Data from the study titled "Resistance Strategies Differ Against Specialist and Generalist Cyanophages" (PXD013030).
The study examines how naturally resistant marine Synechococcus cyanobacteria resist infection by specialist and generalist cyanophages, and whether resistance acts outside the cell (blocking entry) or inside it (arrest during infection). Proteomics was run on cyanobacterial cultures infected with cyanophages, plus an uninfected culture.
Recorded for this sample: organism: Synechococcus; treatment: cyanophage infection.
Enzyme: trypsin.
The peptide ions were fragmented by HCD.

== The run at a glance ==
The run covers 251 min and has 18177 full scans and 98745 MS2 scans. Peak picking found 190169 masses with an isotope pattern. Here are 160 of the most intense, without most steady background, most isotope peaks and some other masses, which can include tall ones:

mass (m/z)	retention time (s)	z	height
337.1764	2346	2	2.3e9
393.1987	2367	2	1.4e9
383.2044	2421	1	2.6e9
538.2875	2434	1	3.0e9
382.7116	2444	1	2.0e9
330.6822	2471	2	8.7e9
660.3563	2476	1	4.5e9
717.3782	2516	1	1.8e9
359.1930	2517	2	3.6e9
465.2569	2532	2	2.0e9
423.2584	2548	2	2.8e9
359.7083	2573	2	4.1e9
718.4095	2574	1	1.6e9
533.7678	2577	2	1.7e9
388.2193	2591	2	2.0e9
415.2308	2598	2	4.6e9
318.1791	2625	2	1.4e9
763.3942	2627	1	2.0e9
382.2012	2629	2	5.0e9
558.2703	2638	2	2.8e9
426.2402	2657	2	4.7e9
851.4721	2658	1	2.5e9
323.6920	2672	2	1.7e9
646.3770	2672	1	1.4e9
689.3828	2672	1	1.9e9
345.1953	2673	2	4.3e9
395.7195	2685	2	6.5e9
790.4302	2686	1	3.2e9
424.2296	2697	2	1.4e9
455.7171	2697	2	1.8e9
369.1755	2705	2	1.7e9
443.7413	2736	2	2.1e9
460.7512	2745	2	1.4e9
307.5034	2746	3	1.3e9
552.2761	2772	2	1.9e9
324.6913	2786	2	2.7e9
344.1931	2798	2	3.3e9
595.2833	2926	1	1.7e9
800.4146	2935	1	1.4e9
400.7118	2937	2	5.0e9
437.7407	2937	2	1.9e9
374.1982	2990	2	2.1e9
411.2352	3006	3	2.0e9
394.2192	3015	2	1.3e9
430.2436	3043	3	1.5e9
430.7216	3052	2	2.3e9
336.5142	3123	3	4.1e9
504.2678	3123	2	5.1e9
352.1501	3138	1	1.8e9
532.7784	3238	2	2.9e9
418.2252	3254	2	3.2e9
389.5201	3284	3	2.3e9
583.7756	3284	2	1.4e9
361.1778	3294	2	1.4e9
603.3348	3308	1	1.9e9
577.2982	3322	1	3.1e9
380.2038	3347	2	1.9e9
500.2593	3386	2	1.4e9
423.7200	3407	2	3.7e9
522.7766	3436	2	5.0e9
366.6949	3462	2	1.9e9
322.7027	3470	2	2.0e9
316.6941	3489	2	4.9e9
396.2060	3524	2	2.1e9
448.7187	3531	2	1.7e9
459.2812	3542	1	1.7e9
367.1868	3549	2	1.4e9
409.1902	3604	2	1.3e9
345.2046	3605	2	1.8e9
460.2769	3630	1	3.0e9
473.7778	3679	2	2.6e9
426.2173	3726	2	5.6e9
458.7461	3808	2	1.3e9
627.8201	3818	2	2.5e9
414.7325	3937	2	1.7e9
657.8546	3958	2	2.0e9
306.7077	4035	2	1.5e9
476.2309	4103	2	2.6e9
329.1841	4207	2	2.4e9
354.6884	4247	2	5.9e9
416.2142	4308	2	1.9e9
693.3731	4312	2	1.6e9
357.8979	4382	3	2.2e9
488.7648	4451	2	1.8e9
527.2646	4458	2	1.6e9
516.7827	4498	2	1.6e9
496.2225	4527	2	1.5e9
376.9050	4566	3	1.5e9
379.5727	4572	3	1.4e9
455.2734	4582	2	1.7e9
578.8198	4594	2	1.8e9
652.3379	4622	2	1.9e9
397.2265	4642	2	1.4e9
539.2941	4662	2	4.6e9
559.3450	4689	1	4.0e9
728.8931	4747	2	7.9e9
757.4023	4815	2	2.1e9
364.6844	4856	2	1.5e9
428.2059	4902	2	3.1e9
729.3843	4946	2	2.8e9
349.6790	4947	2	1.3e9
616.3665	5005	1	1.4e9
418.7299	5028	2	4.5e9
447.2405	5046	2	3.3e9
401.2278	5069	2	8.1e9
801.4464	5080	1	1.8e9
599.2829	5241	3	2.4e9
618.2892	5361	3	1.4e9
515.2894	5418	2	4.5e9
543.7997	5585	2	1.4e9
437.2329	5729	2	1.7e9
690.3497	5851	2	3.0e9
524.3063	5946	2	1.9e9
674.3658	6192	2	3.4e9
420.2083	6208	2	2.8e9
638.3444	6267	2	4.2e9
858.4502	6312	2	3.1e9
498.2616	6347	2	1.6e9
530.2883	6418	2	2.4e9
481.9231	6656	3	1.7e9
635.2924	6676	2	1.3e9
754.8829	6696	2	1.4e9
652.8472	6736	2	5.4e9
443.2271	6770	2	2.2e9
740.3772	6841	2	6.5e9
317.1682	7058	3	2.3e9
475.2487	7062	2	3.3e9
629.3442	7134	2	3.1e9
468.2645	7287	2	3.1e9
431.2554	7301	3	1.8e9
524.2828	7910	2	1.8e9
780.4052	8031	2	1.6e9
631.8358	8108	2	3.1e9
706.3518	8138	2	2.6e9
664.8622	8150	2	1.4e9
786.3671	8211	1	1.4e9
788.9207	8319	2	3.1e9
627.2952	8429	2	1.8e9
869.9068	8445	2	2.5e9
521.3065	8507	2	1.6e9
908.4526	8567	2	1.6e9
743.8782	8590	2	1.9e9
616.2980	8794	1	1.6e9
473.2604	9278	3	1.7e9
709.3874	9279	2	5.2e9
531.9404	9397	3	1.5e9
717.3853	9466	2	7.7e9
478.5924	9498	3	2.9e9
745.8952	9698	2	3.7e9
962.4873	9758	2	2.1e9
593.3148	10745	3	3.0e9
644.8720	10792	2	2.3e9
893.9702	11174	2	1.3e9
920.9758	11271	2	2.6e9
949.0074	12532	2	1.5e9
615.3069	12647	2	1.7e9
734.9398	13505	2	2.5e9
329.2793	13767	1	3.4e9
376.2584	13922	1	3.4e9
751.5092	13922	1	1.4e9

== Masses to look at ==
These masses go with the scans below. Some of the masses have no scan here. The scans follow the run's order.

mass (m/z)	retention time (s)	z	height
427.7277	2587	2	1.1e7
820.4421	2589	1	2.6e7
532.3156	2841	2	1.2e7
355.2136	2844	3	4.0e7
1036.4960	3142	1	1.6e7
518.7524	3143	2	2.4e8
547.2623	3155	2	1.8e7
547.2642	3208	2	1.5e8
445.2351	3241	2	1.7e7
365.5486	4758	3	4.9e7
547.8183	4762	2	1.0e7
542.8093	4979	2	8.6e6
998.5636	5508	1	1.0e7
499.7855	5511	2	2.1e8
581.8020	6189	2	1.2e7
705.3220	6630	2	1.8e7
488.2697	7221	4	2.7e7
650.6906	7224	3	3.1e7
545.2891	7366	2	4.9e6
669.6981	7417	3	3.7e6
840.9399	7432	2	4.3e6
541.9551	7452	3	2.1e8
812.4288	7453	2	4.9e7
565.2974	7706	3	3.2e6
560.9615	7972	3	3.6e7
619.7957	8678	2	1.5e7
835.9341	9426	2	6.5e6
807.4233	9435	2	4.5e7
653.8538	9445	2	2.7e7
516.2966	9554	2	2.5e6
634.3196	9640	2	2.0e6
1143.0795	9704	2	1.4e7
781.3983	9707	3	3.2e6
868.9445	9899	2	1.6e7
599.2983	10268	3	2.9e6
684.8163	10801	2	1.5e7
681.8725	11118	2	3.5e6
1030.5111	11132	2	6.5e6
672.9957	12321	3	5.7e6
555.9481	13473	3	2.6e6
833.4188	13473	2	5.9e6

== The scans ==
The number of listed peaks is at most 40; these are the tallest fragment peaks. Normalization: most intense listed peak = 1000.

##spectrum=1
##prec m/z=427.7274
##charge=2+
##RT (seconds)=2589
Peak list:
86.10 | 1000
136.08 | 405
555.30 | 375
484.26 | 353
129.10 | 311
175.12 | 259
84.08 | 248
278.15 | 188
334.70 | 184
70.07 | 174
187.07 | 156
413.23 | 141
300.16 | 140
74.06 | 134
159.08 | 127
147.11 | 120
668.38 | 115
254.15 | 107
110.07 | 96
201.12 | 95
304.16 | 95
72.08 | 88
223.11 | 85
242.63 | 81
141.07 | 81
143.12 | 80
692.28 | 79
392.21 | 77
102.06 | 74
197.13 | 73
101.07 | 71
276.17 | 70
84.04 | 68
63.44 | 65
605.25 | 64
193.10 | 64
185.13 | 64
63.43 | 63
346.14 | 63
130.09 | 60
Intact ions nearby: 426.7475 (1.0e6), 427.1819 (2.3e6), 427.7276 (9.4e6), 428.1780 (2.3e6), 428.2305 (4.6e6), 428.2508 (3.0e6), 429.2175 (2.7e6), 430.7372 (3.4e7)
Suggested sequence: ADLAAHTR
ID confidence: almost certain, 99%
Matched peaks: [(86.10, "imm. L/I"), (555.30, "y5"), (484.26, "y4"), (175.12, "y1"), (278.15, "y5++"), (334.70, "y6++"), (187.07, "b2"), (413.23, "y3"), (300.16, "b3"), (74.06, "imm. T"), (159.08, "a2"), (668.38, "y6"), (110.07, "imm. H"), (242.63, "y4++"), (392.21, "y7++"), (276.17, "y2"), (185.13, "LA internal")]

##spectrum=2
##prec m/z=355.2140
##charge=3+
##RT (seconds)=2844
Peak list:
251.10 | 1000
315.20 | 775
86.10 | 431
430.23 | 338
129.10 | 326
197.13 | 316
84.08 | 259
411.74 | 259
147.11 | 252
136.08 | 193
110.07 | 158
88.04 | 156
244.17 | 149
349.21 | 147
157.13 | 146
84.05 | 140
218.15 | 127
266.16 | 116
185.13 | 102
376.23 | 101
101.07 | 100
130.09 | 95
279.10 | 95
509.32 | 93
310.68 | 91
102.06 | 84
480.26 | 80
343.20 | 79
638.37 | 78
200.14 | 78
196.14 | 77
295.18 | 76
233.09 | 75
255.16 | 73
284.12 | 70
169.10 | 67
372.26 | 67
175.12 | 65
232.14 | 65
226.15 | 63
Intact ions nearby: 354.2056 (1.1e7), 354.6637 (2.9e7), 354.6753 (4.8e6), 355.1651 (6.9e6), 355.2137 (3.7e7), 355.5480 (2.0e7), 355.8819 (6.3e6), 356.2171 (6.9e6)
Suggested sequence: QLALEHKPK
ID confidence: almost certain, 99%
Matched peaks: [(86.10, "imm. L/I"), (129.10, "y1-H2O"), (84.08, "imm. K-NH3"), (411.74, "y7++"), (147.11, "y1"), (110.07, "imm. H"), (244.17, "y2"), (349.21, "parent-H2O+++"), (84.05, "imm. E-H2O"), (376.23, "y6++"), (101.07, "a1"), (130.09, "y1-NH3"), (509.32, "y4"), (310.68, "y5-H2O++"), (102.06, "imm. E"), (638.37, "y5"), (295.18, "b3-H2O"), (255.16, "y4++"), (372.26, "y3"), (226.15, "y2-H2O")]

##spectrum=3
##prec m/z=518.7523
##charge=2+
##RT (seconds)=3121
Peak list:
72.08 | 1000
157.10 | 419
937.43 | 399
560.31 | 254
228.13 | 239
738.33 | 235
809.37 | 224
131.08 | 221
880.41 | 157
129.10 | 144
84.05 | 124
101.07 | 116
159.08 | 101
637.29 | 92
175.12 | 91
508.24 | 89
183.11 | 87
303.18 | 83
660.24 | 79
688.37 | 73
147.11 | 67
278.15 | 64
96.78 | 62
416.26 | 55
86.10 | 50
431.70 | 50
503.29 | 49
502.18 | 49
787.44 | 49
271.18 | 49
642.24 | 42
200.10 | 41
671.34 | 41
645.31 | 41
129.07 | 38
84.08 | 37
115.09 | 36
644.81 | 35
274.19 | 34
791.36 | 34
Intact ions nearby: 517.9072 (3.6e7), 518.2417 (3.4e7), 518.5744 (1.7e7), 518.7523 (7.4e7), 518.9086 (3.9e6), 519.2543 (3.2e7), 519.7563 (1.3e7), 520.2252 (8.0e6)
Suggested sequence: VGAATETEMK
ID confidence: almost certain, 99%
Matched peaks: [(72.08, "imm. V"), (157.10, "b2"), (937.43, "y9"), (228.13, "b3"), (738.33, "y6"), (809.37, "y7"), (880.41, "y8"), (129.10, "a2"), (84.05, "imm. E-H2O"), (101.07, "GA-CO internal"), (637.29, "y5"), (508.24, "y4"), (147.11, "y1"), (278.15, "y2"), (431.70, "y8-H2O++"), (200.10, "GAA internal"), (129.07, "GA internal"), (84.08, "imm. K-NH3"), (791.36, "y7-H2O")]

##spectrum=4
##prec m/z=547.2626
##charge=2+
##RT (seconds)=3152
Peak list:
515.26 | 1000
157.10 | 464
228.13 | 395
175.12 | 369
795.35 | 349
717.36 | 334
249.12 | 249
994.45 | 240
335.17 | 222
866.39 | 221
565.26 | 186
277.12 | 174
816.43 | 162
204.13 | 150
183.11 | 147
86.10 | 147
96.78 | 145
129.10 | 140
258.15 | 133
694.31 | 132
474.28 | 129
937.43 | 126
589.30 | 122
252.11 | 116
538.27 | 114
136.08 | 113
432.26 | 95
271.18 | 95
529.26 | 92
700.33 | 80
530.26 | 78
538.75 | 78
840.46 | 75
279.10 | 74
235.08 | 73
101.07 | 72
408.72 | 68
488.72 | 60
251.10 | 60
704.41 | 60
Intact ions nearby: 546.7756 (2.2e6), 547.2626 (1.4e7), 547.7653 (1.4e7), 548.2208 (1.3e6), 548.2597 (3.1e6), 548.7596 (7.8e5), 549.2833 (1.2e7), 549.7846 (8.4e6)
Compared with scan 3, this peptide measures about 57.02 Da heavier. Recurring here: that scan's b2 and b3. Shifted by that mass: that scan's y2 to 335.17, y4 to 565.26, y5 to 694.31, y6 to 795.35, y7 to 866.39.
Suggested sequence: VGAATETEM[Carbamidomethyl]K
ID confidence: about even, 55%
Lower-ranked matches: VGAATETEMK[Carbamidomethyl] [less likely, 20%]; something unlisted [less likely, 25%]
These differ only in where the modification sits.
Matched peaks (first sequence): [(157.10, "b2"), (228.13, "b3"), (795.35, "y6"), (994.45, "y9"), (335.17, "y2"), (866.39, "y7"), (565.26, "y4"), (129.10, "a2"), (694.31, "y5"), (937.43, "y8"), (529.26, "b6"), (538.75, "parent-NH3++"), (488.72, "y9-H2O++")]

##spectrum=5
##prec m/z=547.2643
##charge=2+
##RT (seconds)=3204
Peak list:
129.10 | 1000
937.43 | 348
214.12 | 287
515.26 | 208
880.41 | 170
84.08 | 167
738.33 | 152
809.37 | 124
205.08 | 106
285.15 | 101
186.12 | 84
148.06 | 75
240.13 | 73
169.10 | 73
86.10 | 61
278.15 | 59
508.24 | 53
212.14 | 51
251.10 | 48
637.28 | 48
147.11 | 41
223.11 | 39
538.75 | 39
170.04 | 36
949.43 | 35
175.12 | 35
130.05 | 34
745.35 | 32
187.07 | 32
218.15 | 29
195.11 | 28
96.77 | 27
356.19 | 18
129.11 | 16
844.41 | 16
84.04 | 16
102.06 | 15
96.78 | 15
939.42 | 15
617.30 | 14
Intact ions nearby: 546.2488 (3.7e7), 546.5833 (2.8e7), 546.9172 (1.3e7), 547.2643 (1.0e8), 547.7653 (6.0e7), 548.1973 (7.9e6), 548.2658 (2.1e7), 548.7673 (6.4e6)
Against scan 3, this peptide measures about 57.02 Da heavier. The peaks in common include scan 3's y1, y2, y4, y5, y6, y7, y8 and y9. Moved by the same mass: that scan's b2 to 214.12, b3 to 285.15.
Suggested sequence: [Carbamidomethyl]-VGAATETEMK
ID confidence: highly likely, 85%
Lower-ranked matches: something unlisted [less likely, 15%]
Matched peaks: [(129.10, "a1"), (937.43, "y9"), (214.12, "b2"), (880.41, "y8"), (84.08, "imm. K-NH3"), (738.33, "y6"), (809.37, "y7"), (285.15, "b3"), (186.12, "a2"), (278.15, "y2"), (508.24, "y4"), (637.28, "y5"), (147.11, "y1"), (538.75, "parent-NH3++"), (356.19, "b4"), (84.04, "imm. E-H2O"), (102.06, "imm. E")]

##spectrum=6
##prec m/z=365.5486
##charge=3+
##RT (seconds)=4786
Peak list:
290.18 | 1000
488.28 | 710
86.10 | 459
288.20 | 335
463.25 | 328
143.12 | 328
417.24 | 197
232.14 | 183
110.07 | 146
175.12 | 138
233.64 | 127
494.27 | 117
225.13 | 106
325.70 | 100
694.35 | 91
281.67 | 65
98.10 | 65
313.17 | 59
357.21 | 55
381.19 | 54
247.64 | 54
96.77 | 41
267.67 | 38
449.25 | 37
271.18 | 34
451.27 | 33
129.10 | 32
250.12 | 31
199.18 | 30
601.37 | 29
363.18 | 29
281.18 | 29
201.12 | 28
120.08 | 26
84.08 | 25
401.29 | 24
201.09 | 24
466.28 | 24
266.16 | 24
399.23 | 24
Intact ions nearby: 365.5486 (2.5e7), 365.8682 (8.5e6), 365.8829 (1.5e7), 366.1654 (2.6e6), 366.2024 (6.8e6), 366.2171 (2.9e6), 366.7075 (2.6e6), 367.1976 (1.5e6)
Suggested sequence: HKDLIAEIR
ID confidence: almost certain, 99%
Matched peaks: [(488.28, "y4"), (86.10, "imm. L/I"), (288.20, "y2"), (417.24, "y3"), (110.07, "imm. H"), (175.12, "y1"), (494.27, "b4"), (381.19, "b3"), (247.64, "b4++"), (271.18, "y2-NH3"), (363.18, "b3-H2O"), (84.08, "imm. K-NH3"), (201.09, "AE internal"), (466.28, "a4"), (266.16, "b2"), (399.23, "y3-H2O")]

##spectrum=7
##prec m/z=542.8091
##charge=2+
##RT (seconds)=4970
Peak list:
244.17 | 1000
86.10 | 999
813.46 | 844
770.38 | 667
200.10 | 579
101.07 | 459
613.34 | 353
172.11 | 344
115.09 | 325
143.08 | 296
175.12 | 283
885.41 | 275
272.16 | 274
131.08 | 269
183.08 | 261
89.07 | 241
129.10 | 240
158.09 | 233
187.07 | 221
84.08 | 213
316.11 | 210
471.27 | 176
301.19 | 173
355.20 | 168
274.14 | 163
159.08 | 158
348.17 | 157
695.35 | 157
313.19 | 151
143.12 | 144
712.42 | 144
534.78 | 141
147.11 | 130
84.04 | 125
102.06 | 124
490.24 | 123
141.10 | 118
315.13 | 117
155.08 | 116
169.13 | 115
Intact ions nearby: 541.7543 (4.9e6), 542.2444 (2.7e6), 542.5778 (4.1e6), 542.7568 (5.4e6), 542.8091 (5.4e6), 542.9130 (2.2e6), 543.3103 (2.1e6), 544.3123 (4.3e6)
Suggested sequence: [Carbamidomethyl]-TITVAAPGAAR
ID confidence: more likely than not, 80%
Lower-ranked matches: something unlisted [less likely, 20%]
Matched peaks: [(244.17, "a2"), (86.10, "imm. L/I"), (813.46, "y9"), (200.10, "GAA internal"), (613.34, "y7"), (115.09, "AA-CO internal"), (143.08, "AA internal"), (175.12, "y1"), (272.16, "b2"), (131.08, "a1"), (158.09, "y1-NH3"), (471.27, "y5"), (355.20, "b3-H2O"), (159.08, "b1"), (712.42, "y8"), (155.08, "PG internal")]

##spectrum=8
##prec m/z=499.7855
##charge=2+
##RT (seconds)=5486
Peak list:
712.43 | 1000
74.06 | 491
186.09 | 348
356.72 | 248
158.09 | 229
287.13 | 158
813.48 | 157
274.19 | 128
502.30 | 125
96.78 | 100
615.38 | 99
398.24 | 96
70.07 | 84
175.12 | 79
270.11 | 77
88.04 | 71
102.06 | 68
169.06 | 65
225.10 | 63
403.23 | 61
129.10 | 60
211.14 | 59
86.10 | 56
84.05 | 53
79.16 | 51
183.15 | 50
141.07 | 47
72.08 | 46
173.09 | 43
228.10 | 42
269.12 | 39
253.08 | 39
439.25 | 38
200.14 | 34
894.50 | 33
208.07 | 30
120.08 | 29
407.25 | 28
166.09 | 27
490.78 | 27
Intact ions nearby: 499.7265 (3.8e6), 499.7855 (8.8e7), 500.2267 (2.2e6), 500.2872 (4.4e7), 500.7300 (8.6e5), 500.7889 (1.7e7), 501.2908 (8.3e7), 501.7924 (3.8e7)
Suggested sequence: NATPLVEVR
ID confidence: almost certain, 99%
Matched peaks: [(712.43, "y6"), (74.06, "imm. T"), (186.09, "b2"), (356.72, "y6++"), (158.09, "a2"), (287.13, "b3"), (813.48, "y7"), (274.19, "y2"), (502.30, "y4"), (615.38, "y5"), (398.24, "y7-H2O++"), (70.07, "imm. P"), (175.12, "y1"), (270.11, "b3-NH3"), (102.06, "imm. E"), (169.06, "b2-NH3"), (403.23, "y3"), (211.14, "PL internal"), (86.10, "imm. L/I"), (84.05, "imm. E-H2O"), (183.15, "PL-CO internal"), (72.08, "imm. V"), (173.09, "AT internal"), (269.12, "b3-H2O"), (439.25, "PLVE internal"), (407.25, "y7++"), (490.78, "parent-H2O++")]

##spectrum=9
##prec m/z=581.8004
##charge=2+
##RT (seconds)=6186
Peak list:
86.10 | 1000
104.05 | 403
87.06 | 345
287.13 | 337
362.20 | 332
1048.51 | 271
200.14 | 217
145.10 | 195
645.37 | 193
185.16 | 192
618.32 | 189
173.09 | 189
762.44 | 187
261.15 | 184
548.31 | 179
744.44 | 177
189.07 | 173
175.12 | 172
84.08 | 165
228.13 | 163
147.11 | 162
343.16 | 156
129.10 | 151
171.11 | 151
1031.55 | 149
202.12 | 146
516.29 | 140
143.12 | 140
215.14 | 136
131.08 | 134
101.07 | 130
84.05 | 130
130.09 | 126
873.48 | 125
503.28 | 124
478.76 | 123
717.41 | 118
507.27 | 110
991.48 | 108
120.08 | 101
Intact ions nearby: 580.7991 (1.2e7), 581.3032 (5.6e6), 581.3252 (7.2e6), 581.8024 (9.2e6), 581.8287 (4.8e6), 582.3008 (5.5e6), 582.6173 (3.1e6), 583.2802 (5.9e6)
Suggested sequence: MGTEVFHTLK
ID confidence: almost certain, 99%
Matched peaks: [(86.10, "imm. L/I"), (104.05, "imm. M"), (645.37, "y5"), (744.44, "y6"), (189.07, "b2"), (84.08, "imm. K-NH3"), (147.11, "y1"), (129.10, "y1-H2O"), (1031.55, "y9"), (516.29, "y9++"), (84.05, "imm. E-H2O"), (130.09, "y1-NH3"), (873.48, "y7"), (478.76, "y8-H2O++"), (507.27, "y9-H2O++"), (120.08, "imm. F")]

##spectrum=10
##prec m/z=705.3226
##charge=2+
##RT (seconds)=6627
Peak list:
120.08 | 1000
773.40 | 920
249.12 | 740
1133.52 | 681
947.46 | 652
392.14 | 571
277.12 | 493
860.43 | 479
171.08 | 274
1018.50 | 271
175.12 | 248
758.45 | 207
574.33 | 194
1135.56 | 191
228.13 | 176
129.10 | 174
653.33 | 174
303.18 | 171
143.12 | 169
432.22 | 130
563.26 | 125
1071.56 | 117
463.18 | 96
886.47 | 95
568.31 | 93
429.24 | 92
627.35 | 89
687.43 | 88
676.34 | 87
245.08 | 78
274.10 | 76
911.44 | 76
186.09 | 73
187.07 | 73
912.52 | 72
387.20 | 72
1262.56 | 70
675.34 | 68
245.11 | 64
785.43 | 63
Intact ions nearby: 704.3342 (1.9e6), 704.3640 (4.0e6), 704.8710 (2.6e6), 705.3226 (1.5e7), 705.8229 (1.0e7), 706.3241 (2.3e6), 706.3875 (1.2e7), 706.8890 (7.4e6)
Suggested sequence: FEDASSPLMEQR
ID confidence: almost certain, 99%
Matched peaks: [(120.08, "imm. F"), (773.40, "y6"), (249.12, "a2"), (1133.52, "y10"), (947.46, "y8"), (392.14, "b3"), (277.12, "b2"), (860.43, "y7"), (1018.50, "y9"), (175.12, "y1"), (303.18, "y2"), (432.22, "y3"), (563.26, "y4"), (463.18, "b4"), (676.34, "y5"), (245.08, "ED internal"), (274.10, "DAS internal"), (187.07, "DA internal"), (387.20, "y6++"), (1262.56, "y11")]

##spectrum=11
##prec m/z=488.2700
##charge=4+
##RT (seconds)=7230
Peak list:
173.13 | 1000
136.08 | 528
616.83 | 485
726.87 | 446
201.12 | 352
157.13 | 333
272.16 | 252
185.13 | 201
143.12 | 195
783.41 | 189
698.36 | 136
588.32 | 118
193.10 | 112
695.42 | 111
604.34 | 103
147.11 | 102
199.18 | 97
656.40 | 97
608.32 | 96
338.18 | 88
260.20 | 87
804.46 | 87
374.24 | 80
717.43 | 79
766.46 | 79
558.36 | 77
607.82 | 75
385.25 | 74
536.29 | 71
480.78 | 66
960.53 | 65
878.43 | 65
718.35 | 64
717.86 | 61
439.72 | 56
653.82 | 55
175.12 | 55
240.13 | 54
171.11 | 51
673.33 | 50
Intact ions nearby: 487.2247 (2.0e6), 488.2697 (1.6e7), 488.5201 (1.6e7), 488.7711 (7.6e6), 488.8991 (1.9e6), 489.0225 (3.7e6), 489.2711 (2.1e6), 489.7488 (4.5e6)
Suggested sequence: TVAIIGYGSQGHAHALNLK
ID confidence: almost certain, 99%
Matched peaks: [(173.13, "a2"), (136.08, "imm. Y"), (616.83, "y12++"), (726.87, "y14++"), (201.12, "b2"), (157.13, "AI-CO internal"), (272.16, "b3"), (185.13, "AI internal"), (143.12, "VA-CO internal"), (783.41, "y15++"), (698.36, "y13++"), (588.32, "y11++"), (695.42, "y6"), (147.11, "y1"), (608.32, "y12-H2O++ iso1"), (260.20, "y2"), (374.24, "y3"), (766.46, "y7"), (558.36, "y5"), (607.82, "y12-H2O++"), (385.25, "b4"), (536.29, "y10-NH3++"), (480.78, "y9++"), (960.53, "y9"), (718.35, "y14-NH3++"), (717.86, "y14-H2O++"), (171.11, "VA internal")]

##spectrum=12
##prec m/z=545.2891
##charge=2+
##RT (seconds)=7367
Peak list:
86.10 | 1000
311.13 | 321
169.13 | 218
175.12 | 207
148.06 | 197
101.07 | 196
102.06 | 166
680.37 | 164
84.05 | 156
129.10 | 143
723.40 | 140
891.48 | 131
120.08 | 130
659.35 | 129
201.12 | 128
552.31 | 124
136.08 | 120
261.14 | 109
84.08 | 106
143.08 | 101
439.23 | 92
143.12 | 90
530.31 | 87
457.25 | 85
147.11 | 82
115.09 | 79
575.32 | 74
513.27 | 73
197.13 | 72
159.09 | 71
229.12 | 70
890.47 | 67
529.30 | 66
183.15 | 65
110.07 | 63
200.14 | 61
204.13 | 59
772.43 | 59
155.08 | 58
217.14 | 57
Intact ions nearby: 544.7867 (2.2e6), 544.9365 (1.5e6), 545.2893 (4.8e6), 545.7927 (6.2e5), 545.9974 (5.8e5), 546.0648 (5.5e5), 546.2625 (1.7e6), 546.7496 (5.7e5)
Suggested sequence: [Gln->pyro-Glu]-QAQVQLTYR
ID confidence: almost certain, 99%
Matched peaks: [(86.10, "imm. L/I"), (311.13, "b3"), (175.12, "y1"), (101.07, "imm. Q"), (680.37, "y5"), (84.05, "a1"), (552.31, "y4"), (136.08, "imm. Y"), (439.23, "y3"), (890.47, "y7-NH3"), (155.08, "a2")]

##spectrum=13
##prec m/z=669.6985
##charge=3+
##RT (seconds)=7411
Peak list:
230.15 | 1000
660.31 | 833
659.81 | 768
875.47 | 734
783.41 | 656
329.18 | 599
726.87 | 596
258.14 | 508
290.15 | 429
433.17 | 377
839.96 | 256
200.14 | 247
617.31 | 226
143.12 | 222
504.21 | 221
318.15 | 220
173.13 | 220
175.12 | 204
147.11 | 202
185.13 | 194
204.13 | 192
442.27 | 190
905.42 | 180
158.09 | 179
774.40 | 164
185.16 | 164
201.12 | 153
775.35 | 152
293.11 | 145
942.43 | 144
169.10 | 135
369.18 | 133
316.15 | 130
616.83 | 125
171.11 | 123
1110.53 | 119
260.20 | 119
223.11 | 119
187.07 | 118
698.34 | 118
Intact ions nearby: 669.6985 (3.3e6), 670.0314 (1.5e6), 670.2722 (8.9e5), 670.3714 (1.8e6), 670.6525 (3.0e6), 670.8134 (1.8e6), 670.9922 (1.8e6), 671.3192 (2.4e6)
Suggested sequence: [Carbamidomethyl]-TVAIIGYGSQGHAHALNLK
ID confidence: less likely, 25%
Lower-ranked matches: something unlisted [more likely than not, 75%]
Matched peaks: [(230.15, "a2"), (875.47, "y17++"), (783.41, "y15++"), (329.18, "b3"), (726.87, "y14++"), (258.14, "b2"), (839.96, "y16++"), (143.12, "VA-CO internal"), (147.11, "y1"), (185.13, "AI internal"), (442.27, "b4"), (616.83, "y12++"), (171.11, "VA internal"), (260.20, "y2")]

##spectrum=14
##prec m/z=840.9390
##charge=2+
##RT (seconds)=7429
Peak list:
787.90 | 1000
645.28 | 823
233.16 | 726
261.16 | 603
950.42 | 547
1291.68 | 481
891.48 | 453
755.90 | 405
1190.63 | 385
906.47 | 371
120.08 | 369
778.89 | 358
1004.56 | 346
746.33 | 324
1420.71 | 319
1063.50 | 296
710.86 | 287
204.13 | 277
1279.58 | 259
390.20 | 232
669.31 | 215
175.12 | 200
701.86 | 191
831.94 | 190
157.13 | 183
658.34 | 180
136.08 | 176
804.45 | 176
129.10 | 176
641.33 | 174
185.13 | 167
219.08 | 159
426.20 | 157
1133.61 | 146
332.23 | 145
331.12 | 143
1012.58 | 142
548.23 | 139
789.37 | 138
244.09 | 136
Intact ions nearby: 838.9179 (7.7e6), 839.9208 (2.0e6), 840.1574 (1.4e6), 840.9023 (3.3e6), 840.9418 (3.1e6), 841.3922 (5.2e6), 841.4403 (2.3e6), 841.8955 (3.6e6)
Suggested sequence: FLETGELSTEELK[Carbamidomethyl]K
ID confidence: about even, 60%
Lower-ranked matches: FLETGELSTEELKK[Carbamidomethyl] [less likely, 10%]; something unlisted [less likely, 30%]
These differ only in where the modification sits.
Matched peaks (first sequence): [(233.16, "a2"), (261.16, "b2"), (1291.68, "y11"), (891.48, "y7"), (1190.63, "y10"), (120.08, "imm. F"), (1004.56, "y8"), (1420.71, "y12"), (710.86, "y12++"), (390.20, "b3"), (701.86, "y12-H2O++"), (831.94, "parent-H2O++"), (804.45, "y6"), (129.10, "y1-H2O"), (1133.61, "y9"), (332.23, "y2")]

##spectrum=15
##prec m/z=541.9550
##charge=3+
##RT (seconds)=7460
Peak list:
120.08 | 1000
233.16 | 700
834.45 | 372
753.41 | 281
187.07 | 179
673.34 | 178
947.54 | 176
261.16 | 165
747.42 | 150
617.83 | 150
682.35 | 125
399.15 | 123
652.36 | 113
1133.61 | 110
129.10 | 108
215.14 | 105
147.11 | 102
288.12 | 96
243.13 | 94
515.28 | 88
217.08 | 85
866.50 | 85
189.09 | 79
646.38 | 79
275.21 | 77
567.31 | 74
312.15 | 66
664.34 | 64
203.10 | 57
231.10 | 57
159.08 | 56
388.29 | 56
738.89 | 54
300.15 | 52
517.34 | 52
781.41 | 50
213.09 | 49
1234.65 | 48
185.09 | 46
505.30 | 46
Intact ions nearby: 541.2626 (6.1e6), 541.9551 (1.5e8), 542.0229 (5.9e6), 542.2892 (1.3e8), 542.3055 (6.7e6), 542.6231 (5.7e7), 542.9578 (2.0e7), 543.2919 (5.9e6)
Suggested sequence: FLETGELSTEELKK
ID confidence: almost certain, 99%
Matched peaks: [(120.08, "imm. F"), (233.16, "a2"), (834.45, "y7"), (187.07, "GE internal"), (673.34, "y12-H2O++"), (947.54, "y8"), (261.16, "b2"), (747.42, "y6"), (617.83, "y11++"), (682.35, "y12++"), (1133.61, "y10"), (129.10, "y1-H2O"), (215.14, "LE-CO internal"), (147.11, "y1"), (288.12, "ETG internal"), (243.13, "LE internal"), (189.09, "ST internal"), (646.38, "y5"), (275.21, "y2"), (567.31, "y10++"), (203.10, "ET-CO internal"), (231.10, "ET internal"), (159.08, "TG internal"), (388.29, "y3"), (738.89, "y13++"), (300.15, "GEL internal"), (517.34, "y4"), (213.09, "ET-H2O internal"), (1234.65, "y11")]

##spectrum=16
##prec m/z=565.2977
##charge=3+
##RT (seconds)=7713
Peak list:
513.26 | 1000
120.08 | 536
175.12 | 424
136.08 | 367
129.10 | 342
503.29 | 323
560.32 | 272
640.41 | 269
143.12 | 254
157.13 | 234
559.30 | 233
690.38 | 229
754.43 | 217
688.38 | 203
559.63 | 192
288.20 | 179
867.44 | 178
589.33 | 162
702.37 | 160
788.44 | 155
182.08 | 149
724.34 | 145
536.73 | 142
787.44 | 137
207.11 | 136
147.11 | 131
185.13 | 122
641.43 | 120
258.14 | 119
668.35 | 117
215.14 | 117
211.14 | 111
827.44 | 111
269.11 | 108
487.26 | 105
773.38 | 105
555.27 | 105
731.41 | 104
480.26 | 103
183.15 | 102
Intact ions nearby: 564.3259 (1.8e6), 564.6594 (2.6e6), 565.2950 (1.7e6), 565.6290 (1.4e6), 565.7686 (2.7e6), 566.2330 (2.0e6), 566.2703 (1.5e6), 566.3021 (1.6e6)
Suggested sequence: RWPDLAQHTLEATR
ID confidence: highly likely, 90%
Matched peaks: [(175.12, "y1"), (559.30, "parent-H2O+++"), (690.38, "y6"), (559.63, "parent-NH3+++"), (589.33, "y5"), (668.35, "b5"), (827.44, "y7"), (555.27, "b4"), (480.26, "QHTL internal")]

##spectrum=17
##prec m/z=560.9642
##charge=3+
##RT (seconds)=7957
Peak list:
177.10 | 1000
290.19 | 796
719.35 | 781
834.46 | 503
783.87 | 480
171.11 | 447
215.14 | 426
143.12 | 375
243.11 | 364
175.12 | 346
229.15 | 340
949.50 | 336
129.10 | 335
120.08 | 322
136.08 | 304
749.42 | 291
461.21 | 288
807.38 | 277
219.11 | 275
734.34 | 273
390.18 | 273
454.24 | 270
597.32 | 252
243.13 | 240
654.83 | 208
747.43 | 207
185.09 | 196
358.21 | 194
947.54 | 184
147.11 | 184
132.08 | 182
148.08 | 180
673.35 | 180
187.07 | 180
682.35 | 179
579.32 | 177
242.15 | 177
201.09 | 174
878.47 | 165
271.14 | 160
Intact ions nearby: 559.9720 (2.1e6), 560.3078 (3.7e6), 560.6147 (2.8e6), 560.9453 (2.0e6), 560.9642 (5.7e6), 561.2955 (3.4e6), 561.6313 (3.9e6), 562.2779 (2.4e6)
Suggested sequence: [Carbamidomethyl]-FLETGELSTEELKK
ID confidence: less likely, 35%
Lower-ranked matches: something unlisted [more likely than not, 65%]
Matched peaks: [(177.10, "a1"), (290.19, "a2"), (834.46, "y7"), (129.10, "y1-H2O"), (120.08, "imm. F"), (734.34, "b6"), (747.43, "y6"), (947.54, "y8"), (147.11, "y1"), (673.35, "y12-H2O++"), (682.35, "y12++")]

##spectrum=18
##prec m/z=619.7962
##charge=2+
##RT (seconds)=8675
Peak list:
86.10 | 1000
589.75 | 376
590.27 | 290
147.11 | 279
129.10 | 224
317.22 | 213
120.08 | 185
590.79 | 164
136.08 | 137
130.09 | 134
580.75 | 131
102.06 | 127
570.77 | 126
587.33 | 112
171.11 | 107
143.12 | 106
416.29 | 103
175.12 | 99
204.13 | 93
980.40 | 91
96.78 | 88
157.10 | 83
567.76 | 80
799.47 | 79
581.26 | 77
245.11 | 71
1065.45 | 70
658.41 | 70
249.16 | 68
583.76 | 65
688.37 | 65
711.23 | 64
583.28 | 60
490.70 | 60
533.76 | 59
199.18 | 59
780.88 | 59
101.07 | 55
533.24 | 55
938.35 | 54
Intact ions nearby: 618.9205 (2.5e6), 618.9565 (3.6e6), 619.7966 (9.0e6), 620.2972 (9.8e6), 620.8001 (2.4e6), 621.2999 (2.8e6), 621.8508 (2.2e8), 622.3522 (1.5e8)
Suggested sequence: VGEEIEIVGIK, carrying an iron(III) ion in place of three protons (+52.911 Da) at an undetermined site
ID confidence: highly likely, 90%
Matched peaks: [(86.10, "imm. L/I"), (147.11, "y1"), (129.10, "a2"), (317.22, "y3"), (130.09, "y1-NH3"), (102.06, "imm. E"), (171.11, "GI internal"), (143.12, "GI-CO internal"), (416.29, "y4"), (157.10, "b2"), (658.41, "y6")]

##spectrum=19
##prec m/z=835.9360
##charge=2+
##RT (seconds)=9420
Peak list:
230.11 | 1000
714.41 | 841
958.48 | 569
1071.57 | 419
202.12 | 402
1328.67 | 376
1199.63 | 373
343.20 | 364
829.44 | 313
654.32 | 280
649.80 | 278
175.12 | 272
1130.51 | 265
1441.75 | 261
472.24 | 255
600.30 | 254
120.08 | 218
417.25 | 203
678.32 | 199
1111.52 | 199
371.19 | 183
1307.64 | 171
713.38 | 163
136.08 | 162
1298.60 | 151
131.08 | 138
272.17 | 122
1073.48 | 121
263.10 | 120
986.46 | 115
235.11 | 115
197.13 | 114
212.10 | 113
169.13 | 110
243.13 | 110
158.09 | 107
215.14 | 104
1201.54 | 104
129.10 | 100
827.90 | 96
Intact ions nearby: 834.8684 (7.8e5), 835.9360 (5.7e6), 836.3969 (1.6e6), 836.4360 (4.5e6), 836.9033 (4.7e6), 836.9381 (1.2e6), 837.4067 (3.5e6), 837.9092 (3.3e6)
Suggested sequence: [Carbamidomethyl]-TALEQLEDPTVLER
ID confidence: more likely than not, 70%
Lower-ranked matches: something unlisted [less likely, 30%]
Matched peaks: [(230.11, "b2"), (714.41, "y6"), (958.48, "y8"), (1071.57, "y9"), (202.12, "a2"), (1328.67, "y11"), (1199.63, "y10"), (343.20, "b3"), (829.44, "y7"), (175.12, "y1"), (1441.75, "y12"), (472.24, "b4"), (600.30, "b5"), (417.25, "y3"), (371.19, "LEQ internal"), (713.38, "b6"), (131.08, "a1"), (212.10, "b2-H2O"), (243.13, "LE internal"), (158.09, "y1-NH3"), (215.14, "LE-CO internal")]

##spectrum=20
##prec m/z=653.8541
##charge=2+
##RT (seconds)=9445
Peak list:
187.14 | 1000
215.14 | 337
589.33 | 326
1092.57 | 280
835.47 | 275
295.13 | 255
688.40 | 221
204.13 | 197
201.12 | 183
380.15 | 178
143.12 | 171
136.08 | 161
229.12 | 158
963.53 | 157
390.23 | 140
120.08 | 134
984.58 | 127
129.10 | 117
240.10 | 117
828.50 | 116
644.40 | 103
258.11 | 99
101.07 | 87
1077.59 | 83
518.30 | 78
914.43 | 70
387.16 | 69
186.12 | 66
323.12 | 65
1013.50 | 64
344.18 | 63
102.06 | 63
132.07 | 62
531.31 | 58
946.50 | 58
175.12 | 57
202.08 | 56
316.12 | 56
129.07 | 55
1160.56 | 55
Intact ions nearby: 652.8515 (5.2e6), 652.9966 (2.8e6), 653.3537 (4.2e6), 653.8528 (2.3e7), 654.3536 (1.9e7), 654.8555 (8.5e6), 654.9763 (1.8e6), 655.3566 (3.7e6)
Suggested sequence: TIEQFVAQSVGK
ID confidence: almost certain, 99%
Matched peaks: [(187.14, "a2"), (215.14, "b2"), (589.33, "y6"), (1092.57, "y10"), (835.47, "y8"), (688.40, "y7"), (204.13, "y2"), (963.53, "y9"), (390.23, "y4"), (120.08, "imm. F"), (129.10, "y1-H2O"), (240.10, "EQ-H2O internal"), (258.11, "EQ internal"), (101.07, "imm. Q"), (518.30, "y5"), (186.12, "y2-H2O"), (344.18, "b3"), (102.06, "imm. E"), (946.50, "y9-NH3")]

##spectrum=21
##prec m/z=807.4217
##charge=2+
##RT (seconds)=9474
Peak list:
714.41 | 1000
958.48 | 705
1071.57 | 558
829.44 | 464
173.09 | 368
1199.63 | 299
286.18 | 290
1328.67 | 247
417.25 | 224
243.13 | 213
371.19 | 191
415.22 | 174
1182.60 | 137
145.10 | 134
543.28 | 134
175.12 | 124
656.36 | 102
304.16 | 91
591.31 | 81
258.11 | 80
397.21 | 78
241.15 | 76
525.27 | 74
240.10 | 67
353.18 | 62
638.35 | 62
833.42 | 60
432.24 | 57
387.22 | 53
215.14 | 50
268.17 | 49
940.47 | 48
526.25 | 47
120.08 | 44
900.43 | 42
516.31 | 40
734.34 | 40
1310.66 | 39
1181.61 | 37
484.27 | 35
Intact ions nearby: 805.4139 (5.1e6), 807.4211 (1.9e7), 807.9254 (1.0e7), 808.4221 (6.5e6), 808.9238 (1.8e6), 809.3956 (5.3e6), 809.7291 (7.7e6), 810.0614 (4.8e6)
Suggested sequence: TALEQLEDPTVLER
ID confidence: almost certain, 99%
Matched peaks: [(714.41, "y6"), (958.48, "y8"), (1071.57, "y9"), (829.44, "y7"), (173.09, "b2"), (1199.63, "y10"), (286.18, "b3"), (1328.67, "y11"), (417.25, "y3"), (243.13, "LE internal"), (371.19, "LEQ internal"), (415.22, "b4"), (1182.60, "y10-NH3"), (145.10, "a2"), (543.28, "b5"), (175.12, "y1"), (656.36, "b6"), (304.16, "y2"), (591.31, "y10-H2O++"), (258.11, "EQ internal"), (397.21, "b4-H2O"), (525.27, "b5-H2O"), (240.10, "EQ-H2O internal"), (353.18, "LEQ-H2O internal"), (638.35, "b6-H2O"), (387.22, "a4"), (215.14, "LE-CO internal"), (268.17, "b3-H2O"), (940.47, "y8-H2O"), (526.25, "b5-NH3"), (900.43, "b8"), (516.31, "y4"), (1181.61, "y10-H2O"), (484.27, "LEQL internal")]

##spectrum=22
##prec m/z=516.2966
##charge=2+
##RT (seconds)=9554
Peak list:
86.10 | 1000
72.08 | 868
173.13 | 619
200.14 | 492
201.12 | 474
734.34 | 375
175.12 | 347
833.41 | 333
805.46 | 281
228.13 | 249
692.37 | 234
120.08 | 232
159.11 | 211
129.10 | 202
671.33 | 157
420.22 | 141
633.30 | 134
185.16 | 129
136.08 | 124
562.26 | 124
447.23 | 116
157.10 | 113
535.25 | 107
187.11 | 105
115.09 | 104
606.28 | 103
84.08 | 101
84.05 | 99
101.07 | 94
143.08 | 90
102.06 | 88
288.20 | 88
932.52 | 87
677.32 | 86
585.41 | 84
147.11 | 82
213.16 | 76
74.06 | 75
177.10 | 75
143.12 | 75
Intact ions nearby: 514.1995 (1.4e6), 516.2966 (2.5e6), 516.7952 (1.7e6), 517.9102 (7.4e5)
Suggested sequence: VSEMALLLR
ID confidence: highly likely, 90%
Matched peaks: [(86.10, "imm. L/I"), (72.08, "imm. V"), (175.12, "y1"), (159.11, "a2"), (187.11, "b2"), (84.05, "imm. E-H2O"), (102.06, "imm. E"), (288.20, "y2"), (932.52, "y8"), (585.41, "y5")]

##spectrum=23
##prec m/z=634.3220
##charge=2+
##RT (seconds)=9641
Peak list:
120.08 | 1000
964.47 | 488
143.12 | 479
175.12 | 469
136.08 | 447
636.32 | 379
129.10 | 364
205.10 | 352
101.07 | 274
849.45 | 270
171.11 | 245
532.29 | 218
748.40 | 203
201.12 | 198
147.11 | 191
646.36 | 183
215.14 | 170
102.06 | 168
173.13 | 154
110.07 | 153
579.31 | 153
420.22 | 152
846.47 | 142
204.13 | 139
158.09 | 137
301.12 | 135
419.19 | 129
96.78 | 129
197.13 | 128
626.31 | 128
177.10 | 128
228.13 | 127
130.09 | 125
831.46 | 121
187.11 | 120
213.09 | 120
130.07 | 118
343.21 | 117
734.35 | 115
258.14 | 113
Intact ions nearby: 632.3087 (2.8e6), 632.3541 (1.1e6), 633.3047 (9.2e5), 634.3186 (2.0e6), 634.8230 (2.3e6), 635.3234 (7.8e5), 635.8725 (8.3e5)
Suggested sequence: FGVDTLPEFSR
ID confidence: almost certain, 99%
Matched peaks: [(120.08, "imm. F"), (964.47, "y8"), (175.12, "y1"), (205.10, "b2"), (849.45, "y7"), (748.40, "y6"), (102.06, "imm. E"), (158.09, "y1-NH3"), (419.19, "b4"), (177.10, "a2")]

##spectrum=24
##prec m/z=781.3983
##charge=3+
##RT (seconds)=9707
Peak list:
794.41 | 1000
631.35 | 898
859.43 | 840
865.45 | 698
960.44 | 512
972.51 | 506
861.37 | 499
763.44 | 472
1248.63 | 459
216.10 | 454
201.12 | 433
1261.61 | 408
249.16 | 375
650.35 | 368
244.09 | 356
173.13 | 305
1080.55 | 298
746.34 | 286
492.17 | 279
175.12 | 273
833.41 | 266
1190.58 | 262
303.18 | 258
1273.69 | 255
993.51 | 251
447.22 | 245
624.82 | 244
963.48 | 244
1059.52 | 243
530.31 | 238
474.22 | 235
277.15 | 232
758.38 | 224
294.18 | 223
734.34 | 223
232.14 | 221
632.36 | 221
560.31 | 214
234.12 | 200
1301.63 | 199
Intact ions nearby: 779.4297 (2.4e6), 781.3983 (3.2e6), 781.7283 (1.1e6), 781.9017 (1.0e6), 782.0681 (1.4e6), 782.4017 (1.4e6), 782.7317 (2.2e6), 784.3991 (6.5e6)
Suggested sequence: [Carbamidomethyl]-GEPLTLGPANSPASQAYTNIAGR
ID confidence: about even, 60%
Lower-ranked matches: GE[Carbamidomethyl]PLTLGPANSPASQAYTNIAGR [less likely, 10%]; something unlisted [less likely, 30%]
These differ only in where the modification sits.
Matched peaks (first sequence): [(794.41, "y7"), (631.35, "y6"), (865.45, "y8"), (1248.63, "y12"), (216.10, "a2"), (650.35, "b6-H2O"), (244.09, "b2"), (1080.55, "y10"), (175.12, "y1"), (303.18, "y3"), (993.51, "y9"), (624.82, "y12++"), (530.31, "y5"), (232.14, "y2")]

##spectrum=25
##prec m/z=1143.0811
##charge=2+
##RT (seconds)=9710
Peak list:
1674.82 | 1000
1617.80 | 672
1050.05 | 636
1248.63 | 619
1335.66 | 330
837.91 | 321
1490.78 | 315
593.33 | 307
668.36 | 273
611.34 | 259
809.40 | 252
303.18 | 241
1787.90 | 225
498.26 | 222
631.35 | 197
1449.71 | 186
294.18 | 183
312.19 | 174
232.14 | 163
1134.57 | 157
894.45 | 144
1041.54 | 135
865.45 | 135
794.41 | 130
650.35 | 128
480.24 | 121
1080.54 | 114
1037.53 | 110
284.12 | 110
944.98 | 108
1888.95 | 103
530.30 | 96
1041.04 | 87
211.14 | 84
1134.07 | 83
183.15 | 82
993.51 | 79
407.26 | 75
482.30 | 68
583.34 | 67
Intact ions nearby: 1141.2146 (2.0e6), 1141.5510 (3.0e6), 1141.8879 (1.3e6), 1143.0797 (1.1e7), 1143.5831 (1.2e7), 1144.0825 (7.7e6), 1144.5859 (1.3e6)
Suggested sequence: GEPLTLGPANSPASQAYTNIAGR
ID confidence: almost certain, 99%
Matched peaks: [(1674.82, "y17"), (1617.80, "y16"), (1050.05, "y21++"), (1248.63, "y12"), (1335.66, "y13"), (837.91, "y17++"), (593.33, "b6-H2O"), (668.36, "b7"), (611.34, "b6"), (809.40, "y16++"), (303.18, "y3"), (1787.90, "y18"), (498.26, "b5"), (631.35, "y6"), (1449.71, "y14"), (294.18, "PLT-H2O internal"), (312.19, "PLT internal"), (232.14, "y2"), (1134.57, "b12"), (894.45, "y18++"), (1041.54, "y21-NH3++"), (865.45, "y8"), (794.41, "y7"), (650.35, "b7-H2O"), (480.24, "b5-H2O"), (1080.54, "y10"), (1037.53, "b11"), (284.12, "b3"), (944.98, "y19++"), (1888.95, "y19"), (530.30, "y5"), (1041.04, "y21-H2O++"), (211.14, "PL internal"), (1134.07, "parent-H2O++"), (183.15, "PL-CO internal"), (993.51, "y9"), (482.30, "PLTLG internal"), (583.34, "a6")]

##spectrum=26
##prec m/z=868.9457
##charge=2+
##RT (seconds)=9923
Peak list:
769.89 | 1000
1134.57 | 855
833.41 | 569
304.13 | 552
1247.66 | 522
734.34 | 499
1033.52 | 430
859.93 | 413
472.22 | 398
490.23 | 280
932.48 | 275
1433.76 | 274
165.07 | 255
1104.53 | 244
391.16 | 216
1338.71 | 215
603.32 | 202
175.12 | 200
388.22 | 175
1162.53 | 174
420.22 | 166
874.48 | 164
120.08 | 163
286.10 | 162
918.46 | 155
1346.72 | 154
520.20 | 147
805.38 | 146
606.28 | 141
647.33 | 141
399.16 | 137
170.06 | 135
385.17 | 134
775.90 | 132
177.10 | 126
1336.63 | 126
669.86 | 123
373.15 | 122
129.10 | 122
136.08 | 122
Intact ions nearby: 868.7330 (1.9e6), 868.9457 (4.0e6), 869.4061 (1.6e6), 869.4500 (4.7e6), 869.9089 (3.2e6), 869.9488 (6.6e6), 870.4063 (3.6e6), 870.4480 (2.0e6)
Suggested sequence: M[Oxidation]K[Formyl]SVITTVVGAADSASR
ID confidence: more likely than not, 80%
Lower-ranked matches: [Formyl]-M[Oxidation]KSVITTVVGAADSASR [less likely, 10%]
These differ only in where the modification sits.
Matched peaks (first sequence): [(1134.57, "y12"), (833.41, "y9"), (304.13, "b2"), (1247.66, "y13"), (734.34, "y8"), (1033.52, "y11"), (859.93, "parent-H2O++"), (472.22, "b4-H2O"), (490.23, "b4"), (932.48, "y10"), (1433.76, "y15"), (391.16, "b3"), (603.32, "b5"), (175.12, "y1"), (420.22, "y4"), (1346.72, "y14"), (606.28, "y6"), (373.15, "b3-H2O")]

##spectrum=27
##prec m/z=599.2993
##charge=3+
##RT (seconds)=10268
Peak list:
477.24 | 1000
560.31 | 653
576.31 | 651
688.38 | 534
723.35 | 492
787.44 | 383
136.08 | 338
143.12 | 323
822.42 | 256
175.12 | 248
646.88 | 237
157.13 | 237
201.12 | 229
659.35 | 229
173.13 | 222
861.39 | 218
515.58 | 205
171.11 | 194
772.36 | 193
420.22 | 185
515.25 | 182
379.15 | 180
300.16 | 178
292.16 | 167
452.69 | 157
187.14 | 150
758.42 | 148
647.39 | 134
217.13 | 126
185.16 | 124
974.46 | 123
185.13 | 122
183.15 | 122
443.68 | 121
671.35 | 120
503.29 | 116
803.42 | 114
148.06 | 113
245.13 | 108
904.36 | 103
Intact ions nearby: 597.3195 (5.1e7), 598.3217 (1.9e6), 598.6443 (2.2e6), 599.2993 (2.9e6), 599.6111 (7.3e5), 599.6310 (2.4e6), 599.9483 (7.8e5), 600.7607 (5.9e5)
Suggested sequence: LSSSELDEIVM[Oxidation]VGGSTR
ID confidence: almost certain, 99%
Matched peaks: [(477.24, "y5"), (576.31, "y6"), (723.35, "y7"), (822.42, "y8"), (175.12, "y1"), (201.12, "b2"), (659.35, "y7-CH4SO"), (173.13, "a2"), (861.39, "b8"), (420.22, "y4"), (758.42, "y8-CH4SO"), (974.46, "b9")]

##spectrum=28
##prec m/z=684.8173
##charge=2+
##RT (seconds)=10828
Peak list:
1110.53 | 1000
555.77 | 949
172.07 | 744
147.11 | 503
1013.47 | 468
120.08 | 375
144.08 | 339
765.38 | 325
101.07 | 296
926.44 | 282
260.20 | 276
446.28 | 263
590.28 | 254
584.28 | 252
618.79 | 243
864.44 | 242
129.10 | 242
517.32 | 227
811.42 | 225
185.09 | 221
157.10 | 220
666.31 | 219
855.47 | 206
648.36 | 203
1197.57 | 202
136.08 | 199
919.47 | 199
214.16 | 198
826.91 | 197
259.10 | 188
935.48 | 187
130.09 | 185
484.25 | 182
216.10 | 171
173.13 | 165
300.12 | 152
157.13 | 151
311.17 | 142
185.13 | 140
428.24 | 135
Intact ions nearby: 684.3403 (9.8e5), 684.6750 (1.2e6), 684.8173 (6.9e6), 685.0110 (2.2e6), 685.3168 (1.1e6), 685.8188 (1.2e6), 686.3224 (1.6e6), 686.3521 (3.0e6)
Suggested sequence: [Carbamidomethyl]-GGSPSDYMAWLK
ID confidence: more likely than not, 70%
Lower-ranked matches: something unlisted [less likely, 30%]
Matched peaks: [(1110.53, "y9"), (555.77, "y9++"), (172.07, "b2"), (147.11, "y1"), (1013.47, "y8"), (144.08, "a2"), (926.44, "y7"), (260.20, "y2"), (446.28, "y3"), (590.28, "y10-H2O++"), (618.79, "y11-H2O++"), (129.10, "y1-H2O"), (517.32, "y4"), (811.42, "y6"), (185.09, "SP internal"), (157.10, "SP-CO internal"), (648.36, "y5"), (1197.57, "y10"), (136.08, "imm. Y"), (259.10, "b3"), (130.09, "y1-NH3"), (300.12, "PSD internal")]

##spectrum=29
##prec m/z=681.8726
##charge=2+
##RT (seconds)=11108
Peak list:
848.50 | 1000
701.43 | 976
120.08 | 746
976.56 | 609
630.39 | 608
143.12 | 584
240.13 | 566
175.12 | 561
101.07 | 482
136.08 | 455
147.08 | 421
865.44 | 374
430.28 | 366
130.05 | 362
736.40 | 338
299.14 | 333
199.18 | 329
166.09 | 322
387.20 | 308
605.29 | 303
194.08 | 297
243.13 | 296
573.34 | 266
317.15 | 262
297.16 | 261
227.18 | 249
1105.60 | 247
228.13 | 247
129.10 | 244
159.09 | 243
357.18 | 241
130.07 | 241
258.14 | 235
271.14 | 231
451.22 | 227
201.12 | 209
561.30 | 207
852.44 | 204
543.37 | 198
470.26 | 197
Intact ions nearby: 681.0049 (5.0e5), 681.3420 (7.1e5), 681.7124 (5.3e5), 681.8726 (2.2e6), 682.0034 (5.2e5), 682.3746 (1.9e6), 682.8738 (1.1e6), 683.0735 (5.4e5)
Suggested sequence: GSLEQFASIAALR
ID confidence: almost certain, 99%
Matched peaks: [(848.50, "y8"), (701.43, "y7"), (120.08, "imm. F"), (976.56, "y9"), (630.39, "y6"), (240.13, "b3-H2O"), (175.12, "y1"), (101.07, "imm. Q"), (430.28, "y4"), (243.13, "LE internal"), (1105.60, "y10"), (258.14, "b3"), (201.12, "SL internal")]

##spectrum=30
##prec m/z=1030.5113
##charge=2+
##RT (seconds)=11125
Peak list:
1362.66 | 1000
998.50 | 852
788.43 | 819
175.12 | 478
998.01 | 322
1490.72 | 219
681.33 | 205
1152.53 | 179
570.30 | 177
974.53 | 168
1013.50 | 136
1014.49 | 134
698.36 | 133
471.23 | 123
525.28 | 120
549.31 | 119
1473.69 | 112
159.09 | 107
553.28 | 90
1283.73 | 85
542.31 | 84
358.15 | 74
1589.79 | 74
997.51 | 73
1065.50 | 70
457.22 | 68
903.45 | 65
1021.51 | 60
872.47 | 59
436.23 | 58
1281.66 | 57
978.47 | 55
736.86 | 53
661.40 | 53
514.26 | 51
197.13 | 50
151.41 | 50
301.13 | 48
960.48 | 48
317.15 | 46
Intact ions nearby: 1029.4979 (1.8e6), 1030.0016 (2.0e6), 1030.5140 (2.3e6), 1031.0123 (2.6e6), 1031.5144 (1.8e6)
Suggested sequence: LGWNVQPISSNEADLGGFR
ID confidence: almost certain, 99%
Matched peaks: [(1362.66, "y13"), (175.12, "y1"), (1490.72, "y14"), (681.33, "b6-NH3"), (1152.53, "y11"), (570.30, "b5"), (698.36, "b6"), (471.23, "b4"), (549.31, "y5"), (1473.69, "y14-NH3"), (159.09, "imm. W"), (553.28, "b5-NH3"), (542.31, "a5"), (358.15, "GWN internal"), (1589.79, "y15"), (1065.50, "y10"), (457.22, "GWNV internal"), (1021.51, "parent-H2O++"), (436.23, "y4"), (978.47, "y9"), (736.86, "y14-H2O++"), (301.13, "WN internal")]

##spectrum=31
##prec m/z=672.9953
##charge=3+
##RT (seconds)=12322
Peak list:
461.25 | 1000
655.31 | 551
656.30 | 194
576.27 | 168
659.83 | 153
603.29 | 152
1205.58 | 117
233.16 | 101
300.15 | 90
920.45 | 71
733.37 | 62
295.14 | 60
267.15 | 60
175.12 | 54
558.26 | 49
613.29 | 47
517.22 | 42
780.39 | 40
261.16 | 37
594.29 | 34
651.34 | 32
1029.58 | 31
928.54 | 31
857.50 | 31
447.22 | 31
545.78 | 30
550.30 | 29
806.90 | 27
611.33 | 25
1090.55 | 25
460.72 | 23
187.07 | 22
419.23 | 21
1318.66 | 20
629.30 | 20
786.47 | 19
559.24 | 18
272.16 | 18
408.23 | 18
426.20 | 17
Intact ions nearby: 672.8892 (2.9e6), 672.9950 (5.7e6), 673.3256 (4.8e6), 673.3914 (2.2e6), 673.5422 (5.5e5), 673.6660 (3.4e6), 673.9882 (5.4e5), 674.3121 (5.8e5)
Suggested sequence: none found

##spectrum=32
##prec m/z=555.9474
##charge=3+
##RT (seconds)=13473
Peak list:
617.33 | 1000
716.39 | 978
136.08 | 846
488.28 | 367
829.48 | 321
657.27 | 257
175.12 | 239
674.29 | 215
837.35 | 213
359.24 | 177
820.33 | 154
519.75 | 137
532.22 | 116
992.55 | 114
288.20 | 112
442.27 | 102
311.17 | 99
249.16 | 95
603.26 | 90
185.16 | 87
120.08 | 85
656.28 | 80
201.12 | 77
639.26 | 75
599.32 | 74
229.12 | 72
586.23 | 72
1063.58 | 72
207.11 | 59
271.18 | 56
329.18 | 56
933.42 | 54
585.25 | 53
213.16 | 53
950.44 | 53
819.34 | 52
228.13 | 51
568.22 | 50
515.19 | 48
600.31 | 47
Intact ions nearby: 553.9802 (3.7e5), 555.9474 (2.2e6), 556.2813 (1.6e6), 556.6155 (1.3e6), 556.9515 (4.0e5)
Suggested sequence: SC[Carbamidomethyl]GNLAAYLVEEALR
ID confidence: almost certain, 99%
Matched peaks: [(617.33, "y5"), (716.39, "y6"), (136.08, "imm. Y"), (488.28, "y4"), (829.48, "y7"), (657.27, "b7-NH3"), (175.12, "y1"), (674.29, "b7"), (837.35, "b8"), (359.24, "y3"), (820.33, "b8-NH3"), (532.22, "b5"), (992.55, "y8"), (288.20, "y2"), (603.26, "b6"), (185.16, "LV-CO internal"), (656.28, "b7-H2O"), (201.12, "VE-CO internal"), (599.32, "y5-H2O"), (229.12, "VE internal"), (586.23, "b6-NH3"), (1063.58, "y9"), (271.18, "y2-NH3"), (933.42, "b9-NH3"), (585.25, "b6-H2O"), (213.16, "LV internal"), (950.44, "b9"), (819.34, "b8-H2O"), (228.13, "NL internal"), (515.19, "b5-NH3")]

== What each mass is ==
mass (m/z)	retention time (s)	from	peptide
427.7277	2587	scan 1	ADLAAHTR
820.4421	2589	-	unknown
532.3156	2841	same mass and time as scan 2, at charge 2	QLALEHKPK
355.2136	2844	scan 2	QLALEHKPK
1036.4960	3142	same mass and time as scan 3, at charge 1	VGAATETEMK
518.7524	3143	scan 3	VGAATETEMK
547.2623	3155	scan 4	VGAATETEM[Carbamidomethyl]K (uncertain)
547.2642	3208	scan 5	[Carbamidomethyl]-VGAATETEMK
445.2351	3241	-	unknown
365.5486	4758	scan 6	HKDLIAEIR
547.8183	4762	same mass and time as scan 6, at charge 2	HKDLIAEIR
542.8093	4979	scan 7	[Carbamidomethyl]-TITVAAPGAAR (uncertain)
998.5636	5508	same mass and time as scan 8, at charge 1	NATPLVEVR
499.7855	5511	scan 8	NATPLVEVR
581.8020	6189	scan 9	MGTEVFHTLK
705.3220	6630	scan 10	FEDASSPLMEQR
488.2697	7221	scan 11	TVAIIGYGSQGHAHALNLK
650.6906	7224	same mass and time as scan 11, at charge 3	TVAIIGYGSQGHAHALNLK
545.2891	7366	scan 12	[Gln->pyro-Glu]-QAQVQLTYR
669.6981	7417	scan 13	[Carbamidomethyl]-TVAIIGYGSQGHAHALNLK (only a guess)
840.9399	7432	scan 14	FLETGELSTEELK[Carbamidomethyl]K (uncertain)
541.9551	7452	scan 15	FLETGELSTEELKK
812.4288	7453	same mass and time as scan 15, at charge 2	FLETGELSTEELKK
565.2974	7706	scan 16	RWPDLAQHTLEATR
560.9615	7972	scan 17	[Carbamidomethyl]-FLETGELSTEELKK (only a guess)
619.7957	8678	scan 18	VGEEIEIVGIK with an iron(III) ion in place of three protons (+52.911 Da) (unlocalised)
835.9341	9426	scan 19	[Carbamidomethyl]-TALEQLEDPTVLER (uncertain)
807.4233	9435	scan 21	TALEQLEDPTVLER
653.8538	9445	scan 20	TIEQFVAQSVGK
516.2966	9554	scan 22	VSEMALLLR
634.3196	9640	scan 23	FGVDTLPEFSR
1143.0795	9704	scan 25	GEPLTLGPANSPASQAYTNIAGR
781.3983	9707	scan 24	[Carbamidomethyl]-GEPLTLGPANSPASQAYTNIAGR (uncertain)
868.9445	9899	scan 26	M[Oxidation]K[Formyl]SVITTVVGAADSASR (site uncertain)
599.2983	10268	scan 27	LSSSELDEIVM[Oxidation]VGGSTR
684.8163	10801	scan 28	[Carbamidomethyl]-GGSPSDYMAWLK (uncertain)
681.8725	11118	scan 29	GSLEQFASIAALR
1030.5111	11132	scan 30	LGWNVQPISSNEADLGGFR
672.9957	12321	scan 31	unknown
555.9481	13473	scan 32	SC[Carbamidomethyl]GNLAAYLVEEALR
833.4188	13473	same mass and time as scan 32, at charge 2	SC[Carbamidomethyl]GNLAAYLVEEALR